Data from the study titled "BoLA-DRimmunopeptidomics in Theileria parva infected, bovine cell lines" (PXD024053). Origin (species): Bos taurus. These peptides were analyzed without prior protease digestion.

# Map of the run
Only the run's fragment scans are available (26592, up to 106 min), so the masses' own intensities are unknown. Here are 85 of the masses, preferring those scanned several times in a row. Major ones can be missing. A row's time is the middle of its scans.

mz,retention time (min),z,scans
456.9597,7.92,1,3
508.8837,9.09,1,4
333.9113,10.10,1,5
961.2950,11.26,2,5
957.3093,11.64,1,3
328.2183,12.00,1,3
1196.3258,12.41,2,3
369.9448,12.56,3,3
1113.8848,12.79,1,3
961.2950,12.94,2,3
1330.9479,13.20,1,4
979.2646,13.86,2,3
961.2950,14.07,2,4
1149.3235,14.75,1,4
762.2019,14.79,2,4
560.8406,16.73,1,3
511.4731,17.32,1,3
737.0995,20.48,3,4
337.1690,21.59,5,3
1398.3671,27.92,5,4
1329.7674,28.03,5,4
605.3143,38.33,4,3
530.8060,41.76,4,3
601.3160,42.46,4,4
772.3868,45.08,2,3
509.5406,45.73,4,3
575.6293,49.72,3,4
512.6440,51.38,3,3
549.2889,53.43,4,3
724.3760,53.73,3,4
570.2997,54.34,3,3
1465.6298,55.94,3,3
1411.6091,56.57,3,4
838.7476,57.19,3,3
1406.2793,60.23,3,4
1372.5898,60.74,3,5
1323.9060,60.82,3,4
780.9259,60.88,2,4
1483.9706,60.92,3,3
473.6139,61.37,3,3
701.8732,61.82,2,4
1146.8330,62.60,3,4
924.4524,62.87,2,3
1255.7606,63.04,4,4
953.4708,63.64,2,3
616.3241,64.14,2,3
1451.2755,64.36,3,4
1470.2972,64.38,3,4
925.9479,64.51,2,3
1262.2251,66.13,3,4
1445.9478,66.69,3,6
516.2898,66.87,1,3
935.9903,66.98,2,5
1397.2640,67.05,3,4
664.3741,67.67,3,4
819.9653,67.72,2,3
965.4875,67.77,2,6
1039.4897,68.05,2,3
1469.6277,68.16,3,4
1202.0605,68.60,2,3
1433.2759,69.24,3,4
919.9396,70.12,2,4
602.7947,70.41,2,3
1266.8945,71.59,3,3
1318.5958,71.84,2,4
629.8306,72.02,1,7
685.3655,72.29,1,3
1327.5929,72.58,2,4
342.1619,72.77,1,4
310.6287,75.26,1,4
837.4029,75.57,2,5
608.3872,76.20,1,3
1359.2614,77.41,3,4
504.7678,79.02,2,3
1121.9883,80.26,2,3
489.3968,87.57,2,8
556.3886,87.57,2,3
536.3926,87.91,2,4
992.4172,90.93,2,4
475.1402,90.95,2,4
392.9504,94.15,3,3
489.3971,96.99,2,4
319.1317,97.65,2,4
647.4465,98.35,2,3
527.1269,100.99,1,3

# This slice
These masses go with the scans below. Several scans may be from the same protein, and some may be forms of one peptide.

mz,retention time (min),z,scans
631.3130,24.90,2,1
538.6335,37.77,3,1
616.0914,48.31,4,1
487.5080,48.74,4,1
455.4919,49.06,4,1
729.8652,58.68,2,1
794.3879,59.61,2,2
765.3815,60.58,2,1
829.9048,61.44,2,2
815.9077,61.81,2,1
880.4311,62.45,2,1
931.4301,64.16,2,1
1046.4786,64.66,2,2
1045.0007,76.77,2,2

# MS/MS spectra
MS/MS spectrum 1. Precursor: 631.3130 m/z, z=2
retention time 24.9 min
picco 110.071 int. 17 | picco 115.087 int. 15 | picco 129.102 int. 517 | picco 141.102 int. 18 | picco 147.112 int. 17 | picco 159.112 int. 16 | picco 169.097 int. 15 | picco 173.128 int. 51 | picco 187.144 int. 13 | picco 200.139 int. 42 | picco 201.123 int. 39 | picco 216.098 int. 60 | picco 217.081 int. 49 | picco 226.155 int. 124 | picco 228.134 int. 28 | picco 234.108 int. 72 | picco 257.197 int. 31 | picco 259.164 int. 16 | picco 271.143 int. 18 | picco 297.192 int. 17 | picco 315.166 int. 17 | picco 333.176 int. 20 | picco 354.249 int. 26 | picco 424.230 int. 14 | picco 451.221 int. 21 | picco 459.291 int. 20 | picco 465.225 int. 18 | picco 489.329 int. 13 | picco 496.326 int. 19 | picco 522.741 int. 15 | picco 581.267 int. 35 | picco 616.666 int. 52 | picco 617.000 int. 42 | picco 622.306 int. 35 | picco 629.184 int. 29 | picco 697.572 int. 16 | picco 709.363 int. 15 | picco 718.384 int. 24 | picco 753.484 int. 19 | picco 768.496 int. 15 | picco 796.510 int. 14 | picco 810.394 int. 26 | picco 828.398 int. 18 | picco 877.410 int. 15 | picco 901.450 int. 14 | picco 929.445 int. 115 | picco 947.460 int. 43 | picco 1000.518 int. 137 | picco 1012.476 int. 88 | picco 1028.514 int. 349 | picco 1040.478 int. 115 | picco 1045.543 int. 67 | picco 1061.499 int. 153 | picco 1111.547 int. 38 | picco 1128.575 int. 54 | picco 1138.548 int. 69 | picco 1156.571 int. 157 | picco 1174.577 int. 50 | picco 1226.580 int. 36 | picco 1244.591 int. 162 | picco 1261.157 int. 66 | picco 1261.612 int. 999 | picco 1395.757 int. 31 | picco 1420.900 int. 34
Sequence: SINHEKGYVQS (0.99)
Peak identities: precursor 1261.61, b9 1028.51, b10 1156.57, y9 1061.50, a9 1000.52, b8 929.45, y2 234.11, y2-18 216.10, a10 1128.58, a2 173.13, y10 1174.58, y2-17 217.08, y8 947.46, b2 201.12, b5 581.27, precursor-18^2 622.31, y7 810.39, y3 333.18, b8^2 465.23, imm(H) 110.07, b3 315.17, y9-17^2 522.74, b6 709.36, a8 901.45

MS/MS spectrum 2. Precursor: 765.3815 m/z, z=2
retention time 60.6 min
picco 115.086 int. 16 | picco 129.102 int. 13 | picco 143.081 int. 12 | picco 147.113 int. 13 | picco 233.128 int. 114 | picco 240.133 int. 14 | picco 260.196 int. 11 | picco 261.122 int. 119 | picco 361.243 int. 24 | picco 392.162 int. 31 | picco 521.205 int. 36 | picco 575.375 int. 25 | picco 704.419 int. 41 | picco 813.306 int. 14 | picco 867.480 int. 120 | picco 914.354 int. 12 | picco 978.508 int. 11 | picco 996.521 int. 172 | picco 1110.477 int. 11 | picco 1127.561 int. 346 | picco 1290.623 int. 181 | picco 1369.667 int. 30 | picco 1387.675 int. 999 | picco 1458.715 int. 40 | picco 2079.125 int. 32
Sequence: AAPYMEYETLTLK (0.99)
Peak identities: y11 1387.68, y9 1127.56, y10 1290.62, y8 996.52, y7 867.48, internal PY 261.12, internal PY-28 233.13, y6 704.42, y12 1458.72, internal PYME 521.21, internal PYM 392.16, y11-18 1369.67, y5 575.38, y3 361.24, a2 115.09, internal PYMEYE 813.31, b3 240.13, y1-18 129.10, y1 147.11, b2 143.08, y2 260.20, y8-18 978.51

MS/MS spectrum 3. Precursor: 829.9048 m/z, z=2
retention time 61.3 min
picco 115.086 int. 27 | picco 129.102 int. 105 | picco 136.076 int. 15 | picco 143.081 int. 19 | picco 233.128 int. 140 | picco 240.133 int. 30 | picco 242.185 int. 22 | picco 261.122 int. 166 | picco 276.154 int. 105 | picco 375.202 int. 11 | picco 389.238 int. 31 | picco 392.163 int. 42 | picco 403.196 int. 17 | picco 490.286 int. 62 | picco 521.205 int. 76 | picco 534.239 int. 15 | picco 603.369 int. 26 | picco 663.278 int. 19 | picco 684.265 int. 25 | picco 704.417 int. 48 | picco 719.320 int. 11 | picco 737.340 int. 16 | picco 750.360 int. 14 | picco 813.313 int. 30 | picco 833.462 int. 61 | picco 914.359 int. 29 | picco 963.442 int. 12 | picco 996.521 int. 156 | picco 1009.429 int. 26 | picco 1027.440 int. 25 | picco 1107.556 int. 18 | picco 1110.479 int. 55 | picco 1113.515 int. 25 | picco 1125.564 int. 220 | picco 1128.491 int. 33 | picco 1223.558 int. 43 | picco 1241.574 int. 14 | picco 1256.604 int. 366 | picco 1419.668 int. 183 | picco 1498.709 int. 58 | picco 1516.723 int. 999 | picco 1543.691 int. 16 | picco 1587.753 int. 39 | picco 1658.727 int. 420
Compared with scan 2, the neutral mass is about 129.05 Da heavier. Recurring here: that scan's b2 and b3. Moved by the same mass: that scan's y1 to 276.15 (y2 here), y2 to 389.24 (y3 here), y3 to 490.29 (y4 here), y5 to 704.42 (y6 here), y6 to 833.46 (y7 here).
Sequence: AAPYMEYETLTLKE (0.99)
Peak identities: y12 1516.72, y10 1256.60, y9 1125.56, y11 1419.67, internal PY 261.12, y8 996.52, internal PY-28 233.13, y2 276.15, internal PYME 521.21, y4 490.29, y7 833.46, y12-18 1498.71, y6 704.42, internal PYM 392.16, y13 1587.75, y3 389.24, b3 240.13, internal PYMEYE 813.31, a2 115.09, y5 603.37, internal PYMEY 684.27, internal LK 242.19, b2 143.08, b6 663.28, y9-18 1107.56, b4 403.20, b5 534.24, imm(Y) 136.08, a4 375.20

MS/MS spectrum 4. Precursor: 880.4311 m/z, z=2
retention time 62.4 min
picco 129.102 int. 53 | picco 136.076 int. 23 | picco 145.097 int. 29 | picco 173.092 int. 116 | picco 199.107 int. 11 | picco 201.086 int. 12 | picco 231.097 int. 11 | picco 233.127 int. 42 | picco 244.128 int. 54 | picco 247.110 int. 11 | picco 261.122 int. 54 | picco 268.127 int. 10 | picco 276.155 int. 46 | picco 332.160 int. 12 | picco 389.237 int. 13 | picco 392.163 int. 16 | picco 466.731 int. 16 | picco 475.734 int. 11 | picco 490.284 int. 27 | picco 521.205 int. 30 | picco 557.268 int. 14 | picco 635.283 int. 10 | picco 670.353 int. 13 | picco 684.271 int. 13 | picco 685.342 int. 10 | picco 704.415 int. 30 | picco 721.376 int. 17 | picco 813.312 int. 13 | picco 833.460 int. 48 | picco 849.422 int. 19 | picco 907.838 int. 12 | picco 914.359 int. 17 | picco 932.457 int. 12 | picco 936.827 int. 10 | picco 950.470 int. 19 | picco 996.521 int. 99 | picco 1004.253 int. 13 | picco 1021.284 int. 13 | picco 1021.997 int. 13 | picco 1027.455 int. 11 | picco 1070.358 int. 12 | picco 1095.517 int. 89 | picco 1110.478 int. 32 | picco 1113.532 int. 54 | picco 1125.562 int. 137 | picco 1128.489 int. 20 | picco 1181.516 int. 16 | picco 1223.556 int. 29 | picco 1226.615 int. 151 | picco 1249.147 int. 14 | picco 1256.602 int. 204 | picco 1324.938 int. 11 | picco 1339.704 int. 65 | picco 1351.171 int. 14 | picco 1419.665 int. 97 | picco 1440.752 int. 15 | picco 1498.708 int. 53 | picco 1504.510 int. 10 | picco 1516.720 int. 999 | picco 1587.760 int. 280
Relative to scan 3, the neutral mass is about 101.05 Da heavier. Shared peaks include that scan's y6, y7, y8, y9, y10, y11, y12 and y13. Shifted by that mass: that scan's b2 to 244.13 (b3 here), b5 to 635.28 (b6 here).
Sequence: TAAPYMEYETLTLKE (0.99)
Peak identities: y12 1516.72, y13 1587.76, y10 1256.60, y9 1125.56, b2 173.09, y8 996.52, y11 1419.67, internal PY 261.12, b3 244.13, y12-18 1498.71, y7 833.46, y2 276.16, internal PY-28 233.13, y6 704.42, internal PYME 521.21, a2 145.10, y4 490.28, imm(Y) 136.08, internal PYM 392.16, internal PYMEY 684.27, y3 389.24, internal PYMEYE 813.31, internal APY 332.16, internal ET 231.10, b6 635.28
Likely interfering peptide: RGASNTYVTYLITTEA, 2+, precursor 880.45. Ions: b8 849.42, b9 950.47, b10 1113.53, b11 1226.62, b12 1339.70

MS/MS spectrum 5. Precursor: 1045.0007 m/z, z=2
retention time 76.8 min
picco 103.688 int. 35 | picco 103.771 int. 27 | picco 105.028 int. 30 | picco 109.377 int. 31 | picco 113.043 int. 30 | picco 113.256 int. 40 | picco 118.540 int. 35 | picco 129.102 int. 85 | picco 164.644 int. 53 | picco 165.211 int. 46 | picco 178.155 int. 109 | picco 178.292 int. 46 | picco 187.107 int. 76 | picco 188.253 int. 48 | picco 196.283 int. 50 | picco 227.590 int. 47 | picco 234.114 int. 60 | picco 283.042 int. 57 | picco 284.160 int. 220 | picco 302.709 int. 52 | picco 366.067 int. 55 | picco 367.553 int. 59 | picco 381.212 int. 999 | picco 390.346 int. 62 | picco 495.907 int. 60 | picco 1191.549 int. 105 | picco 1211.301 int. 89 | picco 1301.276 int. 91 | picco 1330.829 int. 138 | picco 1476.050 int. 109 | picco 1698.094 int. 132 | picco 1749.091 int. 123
Sequence: EPYPAEYEVINQFQPPPA (0.60); alternatively other (0.40)
Peak identities: y4 381.21, y3 284.16, b10 1191.55, y2 187.11

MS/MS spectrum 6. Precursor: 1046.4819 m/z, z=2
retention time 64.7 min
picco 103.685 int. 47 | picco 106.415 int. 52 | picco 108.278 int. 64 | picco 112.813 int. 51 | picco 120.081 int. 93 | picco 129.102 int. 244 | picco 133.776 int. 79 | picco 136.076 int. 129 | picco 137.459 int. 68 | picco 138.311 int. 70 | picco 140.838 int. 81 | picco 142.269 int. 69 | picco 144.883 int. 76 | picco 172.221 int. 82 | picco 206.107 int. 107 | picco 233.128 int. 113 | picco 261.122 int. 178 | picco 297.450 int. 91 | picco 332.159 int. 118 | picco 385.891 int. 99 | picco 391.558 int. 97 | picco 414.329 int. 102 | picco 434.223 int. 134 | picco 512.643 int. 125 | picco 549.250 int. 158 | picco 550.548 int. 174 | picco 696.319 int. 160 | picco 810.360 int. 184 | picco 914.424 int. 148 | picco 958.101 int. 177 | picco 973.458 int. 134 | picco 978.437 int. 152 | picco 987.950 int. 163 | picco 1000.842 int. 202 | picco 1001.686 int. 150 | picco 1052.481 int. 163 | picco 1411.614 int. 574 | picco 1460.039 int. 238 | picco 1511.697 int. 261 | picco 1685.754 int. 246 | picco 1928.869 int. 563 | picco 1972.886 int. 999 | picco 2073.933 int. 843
Sequence: YPFSSVTEEELNFDKGET (0.90)
Peak identities: b17 1972.89, y12 1411.61, y17 1928.87, y7 810.36, b2 261.12, y9 1052.48, y6 696.32, y5 549.25, y4 434.22, imm(Y) 136.08, internal PFS 332.16, a2 233.13, imm(F) 120.08

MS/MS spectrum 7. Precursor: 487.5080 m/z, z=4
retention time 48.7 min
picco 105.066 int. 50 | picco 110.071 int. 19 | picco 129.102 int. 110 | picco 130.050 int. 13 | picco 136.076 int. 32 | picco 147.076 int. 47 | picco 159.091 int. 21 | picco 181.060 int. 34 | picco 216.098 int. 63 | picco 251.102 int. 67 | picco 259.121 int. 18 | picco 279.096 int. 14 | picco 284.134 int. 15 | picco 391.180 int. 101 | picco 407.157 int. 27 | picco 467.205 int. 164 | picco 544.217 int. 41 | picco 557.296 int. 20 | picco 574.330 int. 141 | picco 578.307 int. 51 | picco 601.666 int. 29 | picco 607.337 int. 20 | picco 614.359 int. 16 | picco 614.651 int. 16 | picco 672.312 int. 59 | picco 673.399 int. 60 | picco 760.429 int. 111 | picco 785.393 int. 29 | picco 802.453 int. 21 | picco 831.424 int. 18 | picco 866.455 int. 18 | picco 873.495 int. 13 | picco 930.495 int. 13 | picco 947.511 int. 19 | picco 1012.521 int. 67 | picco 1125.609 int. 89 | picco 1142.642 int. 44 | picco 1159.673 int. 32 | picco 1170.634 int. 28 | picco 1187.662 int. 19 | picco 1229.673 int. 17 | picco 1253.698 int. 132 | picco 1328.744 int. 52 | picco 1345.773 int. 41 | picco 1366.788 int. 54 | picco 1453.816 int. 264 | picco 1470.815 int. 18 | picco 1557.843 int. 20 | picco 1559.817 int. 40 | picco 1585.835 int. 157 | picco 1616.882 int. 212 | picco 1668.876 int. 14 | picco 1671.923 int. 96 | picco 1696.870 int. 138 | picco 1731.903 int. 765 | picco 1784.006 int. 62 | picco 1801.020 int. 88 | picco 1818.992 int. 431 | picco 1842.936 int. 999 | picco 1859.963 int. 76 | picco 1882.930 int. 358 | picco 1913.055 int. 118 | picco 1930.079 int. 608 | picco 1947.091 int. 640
Sequence: SQDYSLKIVQLKMEHAG (0.99)
Peak identities: y16-17 1842.94, y15 1731.90, y13 1453.82, y14 1616.88, y11 1253.70, y10 1125.61, y16 1859.96, internal YS 251.10, y9 1012.52, b2 216.10, y6 672.31, y12 1366.79, y2 147.08, y5 544.22, imm(Y) 136.08, y7 785.39, internal QDY 407.16, imm(H) 110.07, y15^2 866.46, y3 284.13, internal DY 279.10
Likely interfering peptide: KFGERALKAWSVARLSQ, 4+, precursor 487.53. Ions: y5 574.33, y6 673.40, y7 760.43, b7 802.45, b10 1187.66, y15 1671.92, b16 1801.02, y16 1818.99

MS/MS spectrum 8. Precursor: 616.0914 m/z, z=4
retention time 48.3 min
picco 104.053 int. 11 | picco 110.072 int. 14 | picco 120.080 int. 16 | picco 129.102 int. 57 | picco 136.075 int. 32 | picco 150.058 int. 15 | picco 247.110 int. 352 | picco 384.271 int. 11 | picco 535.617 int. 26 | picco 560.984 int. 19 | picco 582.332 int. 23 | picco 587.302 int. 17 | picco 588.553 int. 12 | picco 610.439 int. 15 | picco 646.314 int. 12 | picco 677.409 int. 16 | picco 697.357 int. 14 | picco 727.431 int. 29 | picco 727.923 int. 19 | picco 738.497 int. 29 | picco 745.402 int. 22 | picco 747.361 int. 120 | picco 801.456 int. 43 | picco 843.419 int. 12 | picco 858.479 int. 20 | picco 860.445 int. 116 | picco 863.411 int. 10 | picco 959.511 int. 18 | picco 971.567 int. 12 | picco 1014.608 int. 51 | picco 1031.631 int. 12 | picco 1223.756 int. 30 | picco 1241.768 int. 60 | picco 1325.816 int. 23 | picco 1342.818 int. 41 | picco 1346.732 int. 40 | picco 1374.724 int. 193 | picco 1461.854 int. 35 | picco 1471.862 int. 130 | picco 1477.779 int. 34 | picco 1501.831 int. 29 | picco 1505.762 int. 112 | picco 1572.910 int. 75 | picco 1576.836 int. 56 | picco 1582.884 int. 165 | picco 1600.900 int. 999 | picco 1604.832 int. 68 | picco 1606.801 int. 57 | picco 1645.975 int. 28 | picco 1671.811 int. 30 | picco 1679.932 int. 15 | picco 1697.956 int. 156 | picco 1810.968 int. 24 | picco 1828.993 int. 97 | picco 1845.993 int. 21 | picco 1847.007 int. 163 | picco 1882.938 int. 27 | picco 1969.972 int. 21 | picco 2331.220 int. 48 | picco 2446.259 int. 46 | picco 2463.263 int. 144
Sequence: unidentified

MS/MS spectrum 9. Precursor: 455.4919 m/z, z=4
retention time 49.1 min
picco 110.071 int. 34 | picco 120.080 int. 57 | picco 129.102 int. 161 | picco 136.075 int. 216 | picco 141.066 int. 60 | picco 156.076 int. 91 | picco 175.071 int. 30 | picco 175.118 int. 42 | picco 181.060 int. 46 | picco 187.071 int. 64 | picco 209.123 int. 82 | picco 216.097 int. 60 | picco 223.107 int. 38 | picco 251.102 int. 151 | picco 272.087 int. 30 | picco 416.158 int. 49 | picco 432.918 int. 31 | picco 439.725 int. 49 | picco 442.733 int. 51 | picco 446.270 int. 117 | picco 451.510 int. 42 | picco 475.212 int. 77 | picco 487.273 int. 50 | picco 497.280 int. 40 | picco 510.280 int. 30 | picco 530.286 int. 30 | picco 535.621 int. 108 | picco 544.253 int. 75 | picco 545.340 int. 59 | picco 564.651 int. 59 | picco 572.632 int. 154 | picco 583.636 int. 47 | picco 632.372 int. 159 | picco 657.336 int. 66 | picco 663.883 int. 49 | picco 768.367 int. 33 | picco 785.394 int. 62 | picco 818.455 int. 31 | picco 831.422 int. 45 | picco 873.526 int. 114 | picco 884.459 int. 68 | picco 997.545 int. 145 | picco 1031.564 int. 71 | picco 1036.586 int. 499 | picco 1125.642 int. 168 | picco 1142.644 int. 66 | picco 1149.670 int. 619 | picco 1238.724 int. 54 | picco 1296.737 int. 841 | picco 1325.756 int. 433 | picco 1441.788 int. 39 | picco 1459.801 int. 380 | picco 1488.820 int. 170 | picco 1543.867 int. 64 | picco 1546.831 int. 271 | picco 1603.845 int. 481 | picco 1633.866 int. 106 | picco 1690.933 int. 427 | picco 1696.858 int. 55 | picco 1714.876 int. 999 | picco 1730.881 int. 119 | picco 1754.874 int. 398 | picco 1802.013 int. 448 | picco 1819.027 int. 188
Against scan 7, the neutral mass is about 128.06 Da lighter. The peaks in common include that scan's b2. Shifted by that mass: scan 7's y5 to 416.16 (y3 here), y6 to 544.25 (y4 here), y7 to 657.34 (y5 here), y9 to 884.46 (y7 here), y10 to 997.55 (y8 here).
Sequence: SQDYSLKIVQLKMEH (0.99)
Peak identities: y14-17 1714.88, y13 1603.85, y11 1325.76, imm(Y) 136.08, y12 1488.82, y9 1125.64, y8 997.55, y1 156.08, y4 544.25, y7 884.46, y5 657.34, y6 785.39, b2 216.10, y10 1238.72, y7^2 442.73, y3 416.16, imm(H) 110.07, y6-17 768.37
Likely interfering peptide: ADSSYFLYSKLRVDR, 4+, precursor 455.74. Ions: y1 175.12, b2 187.07, y7 873.53, y8 1036.59, y9 1149.67, y10 1296.74, y11 1459.80, y12 1546.83, y13 1633.87

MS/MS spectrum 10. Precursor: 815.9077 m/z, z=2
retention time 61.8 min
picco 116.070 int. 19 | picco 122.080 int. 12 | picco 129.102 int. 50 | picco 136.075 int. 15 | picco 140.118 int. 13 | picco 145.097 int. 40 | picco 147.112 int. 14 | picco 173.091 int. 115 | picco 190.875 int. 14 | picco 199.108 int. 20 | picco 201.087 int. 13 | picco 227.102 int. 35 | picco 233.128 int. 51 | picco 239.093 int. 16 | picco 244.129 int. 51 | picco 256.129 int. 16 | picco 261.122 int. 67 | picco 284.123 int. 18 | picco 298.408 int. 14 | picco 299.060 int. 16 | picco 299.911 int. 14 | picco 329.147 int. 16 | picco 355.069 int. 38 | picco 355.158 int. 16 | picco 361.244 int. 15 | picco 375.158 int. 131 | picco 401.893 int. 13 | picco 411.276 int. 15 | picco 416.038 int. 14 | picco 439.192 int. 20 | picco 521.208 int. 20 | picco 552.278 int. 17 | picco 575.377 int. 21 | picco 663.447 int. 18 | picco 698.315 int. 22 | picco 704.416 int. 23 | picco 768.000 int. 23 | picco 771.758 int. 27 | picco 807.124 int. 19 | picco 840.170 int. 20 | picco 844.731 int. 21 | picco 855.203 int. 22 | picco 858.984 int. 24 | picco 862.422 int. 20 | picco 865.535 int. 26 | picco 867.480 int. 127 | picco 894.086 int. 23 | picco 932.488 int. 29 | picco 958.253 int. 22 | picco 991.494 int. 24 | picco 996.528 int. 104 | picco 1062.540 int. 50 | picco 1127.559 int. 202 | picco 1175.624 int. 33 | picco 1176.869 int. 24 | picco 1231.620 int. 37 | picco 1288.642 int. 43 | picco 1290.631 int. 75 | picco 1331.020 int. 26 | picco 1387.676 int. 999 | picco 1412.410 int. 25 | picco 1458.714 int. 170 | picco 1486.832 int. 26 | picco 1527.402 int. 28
Relative to scan 2, the neutral mass is about 101.05 Da heavier. Recurring here: scan 2's y5, y6, y7, y8, y9, y10, y11 and y12. Moved by the same mass: that scan's b2 to 244.13 (b3 here).
Sequence: TAAPYMEYETLTLK (0.99)
Peak identities: y11 1387.68, y9 1127.56, y12 1458.71, y7 867.48, b2 173.09, y8 996.53, y10 1290.63, internal PY 261.12, internal PY-28 233.13, b3 244.13, y1-18 129.10, a2 145.10, y6 704.42, y5 575.38, internal PYME 521.21, y3 361.24, imm(Y) 136.08, y1 147.11

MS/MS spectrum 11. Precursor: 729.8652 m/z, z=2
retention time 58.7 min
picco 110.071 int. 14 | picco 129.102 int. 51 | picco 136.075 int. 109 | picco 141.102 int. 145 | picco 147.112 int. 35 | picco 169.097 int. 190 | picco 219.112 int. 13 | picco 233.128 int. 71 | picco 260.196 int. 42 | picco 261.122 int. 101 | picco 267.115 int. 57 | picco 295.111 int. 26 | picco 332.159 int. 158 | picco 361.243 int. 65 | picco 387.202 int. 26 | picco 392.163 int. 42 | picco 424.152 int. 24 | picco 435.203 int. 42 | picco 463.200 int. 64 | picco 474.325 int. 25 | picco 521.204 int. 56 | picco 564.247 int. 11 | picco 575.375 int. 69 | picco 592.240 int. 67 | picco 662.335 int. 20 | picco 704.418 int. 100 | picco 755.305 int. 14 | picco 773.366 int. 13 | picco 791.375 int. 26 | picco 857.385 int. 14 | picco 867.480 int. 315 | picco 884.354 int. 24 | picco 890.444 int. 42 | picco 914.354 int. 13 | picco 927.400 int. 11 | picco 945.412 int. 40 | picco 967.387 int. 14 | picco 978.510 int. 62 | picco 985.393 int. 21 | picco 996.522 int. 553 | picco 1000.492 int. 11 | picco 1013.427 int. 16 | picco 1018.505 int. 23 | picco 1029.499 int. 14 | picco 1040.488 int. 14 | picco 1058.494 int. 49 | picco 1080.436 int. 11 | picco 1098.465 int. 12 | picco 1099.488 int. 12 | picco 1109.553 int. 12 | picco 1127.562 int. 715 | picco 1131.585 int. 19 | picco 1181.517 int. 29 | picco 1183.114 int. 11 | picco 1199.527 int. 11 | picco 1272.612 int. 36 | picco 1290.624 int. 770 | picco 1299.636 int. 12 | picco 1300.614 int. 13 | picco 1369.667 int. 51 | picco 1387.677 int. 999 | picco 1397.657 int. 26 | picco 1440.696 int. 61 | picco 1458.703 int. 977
Compared with scan 2, the neutral mass is about 71.03 Da lighter. Shared peaks include that scan's y3, y5, y6, y7, y8, y9, y10 and y11. Moved by the same mass: that scan's b3 to 169.10 (b2 here).
Sequence: APYMEYETLTLK (0.99)
Peak identities: y11 1387.68, y10 1290.62, y9 1127.56, y8 996.52, y7 867.48, b2 169.10, b3 332.16, a2 141.10, imm(Y) 136.08, internal PY 261.12, y6 704.42, internal PY-28 233.13, y5 575.38, b5 592.24, y3 361.24, b4 463.20, y8-18 978.51, internal YM-28 267.12, internal PYME 521.20, y1-18 129.10, y11-18 1369.67, internal PYM 392.16, y2 260.20, a4 435.20, y10-18 1272.61, y1 147.11, b10-18 1181.52, internal YM 295.11, y4 474.33, b7 884.35, internal YME 424.15, b8 985.39, b6 755.31, b8-18 967.39, y9-18 1109.55, b10 1199.53, a5 564.25
Likely interfering peptide: EDKEINSEIIQVEATDKDL, 3+, precursor 730.37. Ions: y6 662.34, y7 791.38, y8 890.44, b8 945.41, y9 1018.51, b9 1058.49, y10 1131.59, b11 1299.64

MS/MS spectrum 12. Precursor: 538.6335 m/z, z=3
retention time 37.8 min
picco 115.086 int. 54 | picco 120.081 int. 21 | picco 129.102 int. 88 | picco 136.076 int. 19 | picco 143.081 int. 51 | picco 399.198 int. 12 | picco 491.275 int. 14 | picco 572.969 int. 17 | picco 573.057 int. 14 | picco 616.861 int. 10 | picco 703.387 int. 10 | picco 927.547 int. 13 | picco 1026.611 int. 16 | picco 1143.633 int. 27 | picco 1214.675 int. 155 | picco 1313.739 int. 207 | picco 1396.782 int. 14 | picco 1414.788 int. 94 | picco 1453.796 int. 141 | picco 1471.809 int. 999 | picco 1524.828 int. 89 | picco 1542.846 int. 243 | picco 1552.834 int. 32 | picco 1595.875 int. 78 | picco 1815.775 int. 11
Sequence: unassigned

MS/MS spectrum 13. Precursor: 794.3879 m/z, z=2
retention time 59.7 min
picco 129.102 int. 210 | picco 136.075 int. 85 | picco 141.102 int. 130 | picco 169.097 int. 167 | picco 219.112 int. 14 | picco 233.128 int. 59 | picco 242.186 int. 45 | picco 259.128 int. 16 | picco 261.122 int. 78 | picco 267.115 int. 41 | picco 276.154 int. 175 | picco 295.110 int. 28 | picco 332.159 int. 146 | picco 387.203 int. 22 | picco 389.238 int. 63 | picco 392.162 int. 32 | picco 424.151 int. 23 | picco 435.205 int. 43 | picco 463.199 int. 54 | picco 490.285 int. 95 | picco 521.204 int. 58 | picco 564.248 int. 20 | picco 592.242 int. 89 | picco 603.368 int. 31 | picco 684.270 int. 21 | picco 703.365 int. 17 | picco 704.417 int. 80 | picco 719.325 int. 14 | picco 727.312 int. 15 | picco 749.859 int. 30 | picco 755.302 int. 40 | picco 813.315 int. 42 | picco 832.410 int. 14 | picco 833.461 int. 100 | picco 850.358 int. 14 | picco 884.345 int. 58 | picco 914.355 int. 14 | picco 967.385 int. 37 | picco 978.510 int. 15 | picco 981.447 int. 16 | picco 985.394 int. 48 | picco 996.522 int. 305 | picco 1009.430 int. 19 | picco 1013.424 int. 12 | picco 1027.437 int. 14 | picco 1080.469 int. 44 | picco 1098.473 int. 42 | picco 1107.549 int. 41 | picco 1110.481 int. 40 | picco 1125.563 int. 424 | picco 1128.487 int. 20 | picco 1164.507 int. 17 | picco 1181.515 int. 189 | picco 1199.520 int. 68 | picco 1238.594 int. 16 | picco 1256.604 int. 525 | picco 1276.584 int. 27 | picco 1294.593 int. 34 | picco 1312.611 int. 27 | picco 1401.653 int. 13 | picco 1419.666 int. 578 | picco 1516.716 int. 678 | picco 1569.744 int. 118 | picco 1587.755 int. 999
Compared with scan 3, the neutral mass is about 71.03 Da lighter. Recurring here: scan 3's y5, y6, y7, y8, y9, y10, y11 and y12. Moved by the same mass: that scan's b3 to 169.10 (b2 here), b4 to 332.16 (b3 here), b5 to 463.20 (b4 here), b6 to 592.24 (b5 here).
Sequence: APYMEYETLTLKE (0.99)
Peak identities: precursor 1587.76, y12 1516.72, y11 1419.67, y10 1256.60, y9 1125.56, y8 996.52, b10-18 1181.52, y2 276.15, b2 169.10, b3 332.16, a2 141.10, y7 833.46, y4 490.29, b5 592.24, imm(Y) 136.08, y6 704.42, internal PY 261.12, b10 1199.52, y3 389.24, internal PY-28 233.13, b7 884.35, internal PYME 521.20, b4 463.20, b8 985.39, internal LK 242.19, b9-18 1080.47, a4 435.21, internal PYMEYE 813.32, b9 1098.47, y9-18 1107.55, internal YM-28 267.12, b6 755.30, b8-18 967.39, b11-18 1294.59, internal PYM 392.16, y5 603.37, y12-18^2 749.86, internal YM 295.11, b11 1312.61, internal YME 424.15, internal PYMEY 684.27, a5 564.25, y2-17 259.13, y10-18 1238.59, y8-18 978.51, a6 727.31, y11-18 1401.65

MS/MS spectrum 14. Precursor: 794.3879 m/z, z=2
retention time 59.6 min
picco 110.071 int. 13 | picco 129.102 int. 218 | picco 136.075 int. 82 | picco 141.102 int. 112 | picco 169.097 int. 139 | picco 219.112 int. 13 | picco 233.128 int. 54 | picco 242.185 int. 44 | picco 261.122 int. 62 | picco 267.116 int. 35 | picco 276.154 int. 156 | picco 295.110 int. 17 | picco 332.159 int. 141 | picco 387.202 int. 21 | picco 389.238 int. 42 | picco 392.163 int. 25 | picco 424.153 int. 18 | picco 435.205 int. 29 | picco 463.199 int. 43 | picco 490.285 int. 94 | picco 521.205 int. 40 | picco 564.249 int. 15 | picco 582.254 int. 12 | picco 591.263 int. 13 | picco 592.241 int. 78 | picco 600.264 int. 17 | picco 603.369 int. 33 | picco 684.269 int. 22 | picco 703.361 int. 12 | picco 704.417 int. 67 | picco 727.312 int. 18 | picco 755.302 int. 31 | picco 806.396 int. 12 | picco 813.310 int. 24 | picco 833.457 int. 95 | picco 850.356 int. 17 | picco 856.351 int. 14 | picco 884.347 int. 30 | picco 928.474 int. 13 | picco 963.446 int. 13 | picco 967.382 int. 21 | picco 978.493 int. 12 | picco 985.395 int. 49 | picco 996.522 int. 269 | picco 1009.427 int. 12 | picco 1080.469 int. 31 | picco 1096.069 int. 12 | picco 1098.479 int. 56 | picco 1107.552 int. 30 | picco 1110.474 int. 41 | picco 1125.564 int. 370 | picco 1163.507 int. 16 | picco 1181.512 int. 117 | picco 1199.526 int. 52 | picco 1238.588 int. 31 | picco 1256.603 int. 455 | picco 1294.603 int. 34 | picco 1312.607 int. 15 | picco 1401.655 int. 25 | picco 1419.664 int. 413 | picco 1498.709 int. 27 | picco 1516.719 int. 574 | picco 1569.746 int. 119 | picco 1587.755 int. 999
Same precursor as scan 13 and at about the same time. Recurring here: that scan's y5, y6, y7, y8, y9, y10, y11 and y12.
Sequence: APYMEYETLTLKE (0.99)
Peak identities: precursor 1587.76, y12 1516.72, y10 1256.60, y11 1419.66, y9 1125.56, y8 996.52, y2 276.15, b3 332.16, b2 169.10, b10-18 1181.51, a2 141.10, y7 833.46, y4 490.29, imm(Y) 136.08, b5 592.24, y6 704.42, internal PY 261.12, b9 1098.48, internal PY-28 233.13, b10 1199.53, b8 985.40, internal LK 242.19, b4 463.20, y3 389.24, internal PYME 521.21, internal YM-28 267.12, b11-18 1294.60, y5 603.37, y10-18 1238.59, b9-18 1080.47, b6 755.30, b7 884.35, y9-18 1107.55, a4 435.21, y12-18 1498.71, internal PYM 392.16, y11-18 1401.66, internal PYMEYE 813.31, internal PYMEY 684.27, b8-18 967.38, internal YME 424.15, a6 727.31, internal YM 295.11, b11 1312.61, a5 564.25, a7 856.35

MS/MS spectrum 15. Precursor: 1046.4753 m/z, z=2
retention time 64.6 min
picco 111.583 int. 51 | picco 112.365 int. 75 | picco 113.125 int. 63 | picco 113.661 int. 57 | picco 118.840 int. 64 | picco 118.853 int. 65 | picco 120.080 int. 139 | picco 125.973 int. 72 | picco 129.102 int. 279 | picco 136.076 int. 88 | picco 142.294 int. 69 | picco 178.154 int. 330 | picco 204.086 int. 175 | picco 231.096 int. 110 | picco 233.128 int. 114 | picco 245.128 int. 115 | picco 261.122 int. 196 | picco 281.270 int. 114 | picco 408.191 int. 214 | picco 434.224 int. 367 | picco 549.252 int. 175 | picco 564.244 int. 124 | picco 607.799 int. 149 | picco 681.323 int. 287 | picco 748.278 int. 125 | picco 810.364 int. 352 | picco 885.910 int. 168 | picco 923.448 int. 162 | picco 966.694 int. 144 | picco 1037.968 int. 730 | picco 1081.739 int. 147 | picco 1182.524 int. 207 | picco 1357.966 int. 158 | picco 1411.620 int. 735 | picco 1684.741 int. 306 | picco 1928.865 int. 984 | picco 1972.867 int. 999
The same precursor as scan 6 and at about the same time. Shared peaks include that scan's b2, b17, y4, y5, y7, y12 and y17.
Sequence: YPFSSVTEEELNFDKGET (0.99)
Peak identities: b17 1972.87, y17 1928.87, y12 1411.62, precursor-17^2 1037.97, y4 434.22, y7 810.36, y15 1684.74, b6 681.32, b3 408.19, b2 261.12, y5 549.25, y8 923.45, imm(F) 120.08, b5-18 564.24, internal PF 245.13, a2 233.13, y2-18 231.10, imm(Y) 136.08

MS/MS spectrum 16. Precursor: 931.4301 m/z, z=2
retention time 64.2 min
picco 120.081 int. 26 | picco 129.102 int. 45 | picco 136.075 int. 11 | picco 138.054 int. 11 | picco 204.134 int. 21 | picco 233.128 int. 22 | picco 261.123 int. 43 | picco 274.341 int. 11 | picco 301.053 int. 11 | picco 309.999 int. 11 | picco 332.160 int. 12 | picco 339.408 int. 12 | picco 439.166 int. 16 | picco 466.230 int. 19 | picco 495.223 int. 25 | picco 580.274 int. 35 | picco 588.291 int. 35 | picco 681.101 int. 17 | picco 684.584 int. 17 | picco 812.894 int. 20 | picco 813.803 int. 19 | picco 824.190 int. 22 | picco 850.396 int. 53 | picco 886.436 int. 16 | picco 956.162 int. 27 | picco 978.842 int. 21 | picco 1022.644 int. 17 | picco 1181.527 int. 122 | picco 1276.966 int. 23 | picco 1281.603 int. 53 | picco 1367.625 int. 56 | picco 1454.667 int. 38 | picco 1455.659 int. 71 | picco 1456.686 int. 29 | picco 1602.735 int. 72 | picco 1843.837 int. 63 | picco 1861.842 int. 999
Relative to scan 15, the neutral mass is about 230.09 Da lighter. Recurring here: scan 15's b2. Moved by the same mass: that scan's y4 to 204.13 (y2 here), y7 to 580.27 (y5 here), y12 to 1181.53 (y10 here), y15 to 1454.67 (y13 here).
Sequence: YPFSSVTEEELNFDKG (0.90)
Peak identities: precursor 1861.84, y10 1181.53, y12 1367.63, b2 261.12, y13 1454.67, y5 580.27, imm(F) 120.08, b4 495.22, a2 233.13, y2 204.13, y4 466.23, imm(Y) 136.08

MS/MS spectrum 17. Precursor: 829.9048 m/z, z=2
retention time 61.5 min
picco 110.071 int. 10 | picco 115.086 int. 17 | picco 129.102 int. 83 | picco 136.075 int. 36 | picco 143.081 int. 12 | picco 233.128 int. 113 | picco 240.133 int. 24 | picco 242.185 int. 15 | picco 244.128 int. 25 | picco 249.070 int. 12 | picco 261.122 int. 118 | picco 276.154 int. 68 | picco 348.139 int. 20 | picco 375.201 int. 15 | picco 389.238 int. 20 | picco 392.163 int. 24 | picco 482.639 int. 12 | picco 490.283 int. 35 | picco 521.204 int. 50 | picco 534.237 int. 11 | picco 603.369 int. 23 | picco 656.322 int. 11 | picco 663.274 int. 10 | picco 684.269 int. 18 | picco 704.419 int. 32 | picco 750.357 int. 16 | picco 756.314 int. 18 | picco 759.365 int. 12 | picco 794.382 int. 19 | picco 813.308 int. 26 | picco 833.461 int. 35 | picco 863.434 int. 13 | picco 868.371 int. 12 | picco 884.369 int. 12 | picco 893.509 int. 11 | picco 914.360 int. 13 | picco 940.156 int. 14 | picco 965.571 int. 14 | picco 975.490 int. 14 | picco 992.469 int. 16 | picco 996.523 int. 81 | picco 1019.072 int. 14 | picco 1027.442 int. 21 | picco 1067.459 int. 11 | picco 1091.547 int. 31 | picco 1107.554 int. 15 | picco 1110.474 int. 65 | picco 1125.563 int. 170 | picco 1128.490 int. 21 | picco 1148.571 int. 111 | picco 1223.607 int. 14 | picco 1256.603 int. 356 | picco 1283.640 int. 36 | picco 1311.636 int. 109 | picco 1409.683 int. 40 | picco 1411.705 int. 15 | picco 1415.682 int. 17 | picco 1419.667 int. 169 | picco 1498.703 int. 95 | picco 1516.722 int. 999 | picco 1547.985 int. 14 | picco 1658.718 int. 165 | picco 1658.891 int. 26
The same precursor as scan 3 and at about the same time. The peaks in common include scan 3's y5, y6, y7, y8, y9, y10, y11 and y12.
Sequence: AAPYMEYETLTLKE (0.99)
Peak identities: y12 1516.72, y10 1256.60, y9 1125.56, y11 1419.67, internal PY 261.12, internal PY-28 233.13, y12-18 1498.70, y8 996.52, y2 276.15, internal PYME 521.20, imm(Y) 136.08, y7 833.46, y4 490.28, y6 704.42, internal PYMEYE 813.31, b3 240.13, internal PYM 392.16, y5 603.37, y3 389.24, y13^2 794.38, internal PYMEY 684.27, a2 115.09, y12-17^2 750.36, internal LK 242.19, y9-18 1107.55, b2 143.08, b5 534.24, b6 663.27

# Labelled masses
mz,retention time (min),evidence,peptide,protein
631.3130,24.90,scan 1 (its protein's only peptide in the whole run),SINHEKGYVQS,PSMD3 (rests on one peptide)
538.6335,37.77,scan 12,unassigned,-
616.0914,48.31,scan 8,unassigned,-
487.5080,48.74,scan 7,SQDYSLKIVQLKMEHAG,LY9
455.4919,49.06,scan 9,SQDYSLKIVQLKMEH,LY9
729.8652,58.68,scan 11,APYMEYETLTLK,CTSC
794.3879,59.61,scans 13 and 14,APYMEYETLTLKE,CTSC
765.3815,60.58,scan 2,AAPYMEYETLTLK,CTSC
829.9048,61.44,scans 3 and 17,AAPYMEYETLTLKE,CTSC
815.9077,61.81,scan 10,TAAPYMEYETLTLK,CTSC
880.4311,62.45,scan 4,TAAPYMEYETLTLKE,CTSC
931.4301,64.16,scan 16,YPFSSVTEEELNFDKG,NCK2
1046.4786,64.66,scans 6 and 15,YPFSSVTEEELNFDKGET,NCK2
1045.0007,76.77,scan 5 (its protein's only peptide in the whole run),EPYPAEYEVINQFQPPPA (uncertain),"TMEM127, if the peptide is right (rests on one peptide)"

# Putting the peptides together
- Scans 2, 3, 4, 10, 11, 13, 14 and 17: 6 peptides of Dipeptidyl peptidase 1 (CTSC, Q3ZCJ8). These scans cover residues 186-200 of its 463 residues.
- Scans 6, 15 and 16: 2 peptides of NCK adaptor protein 2 (NCK2, F6QSD9). These scans cover residues 230-247 of its 402 residues.
- Scans 7 and 9: 2 peptides of Lymphocyte antigen 9 (LY9, A0A3Q1MKN9). These scans cover residues 315-331 of its 638 residues.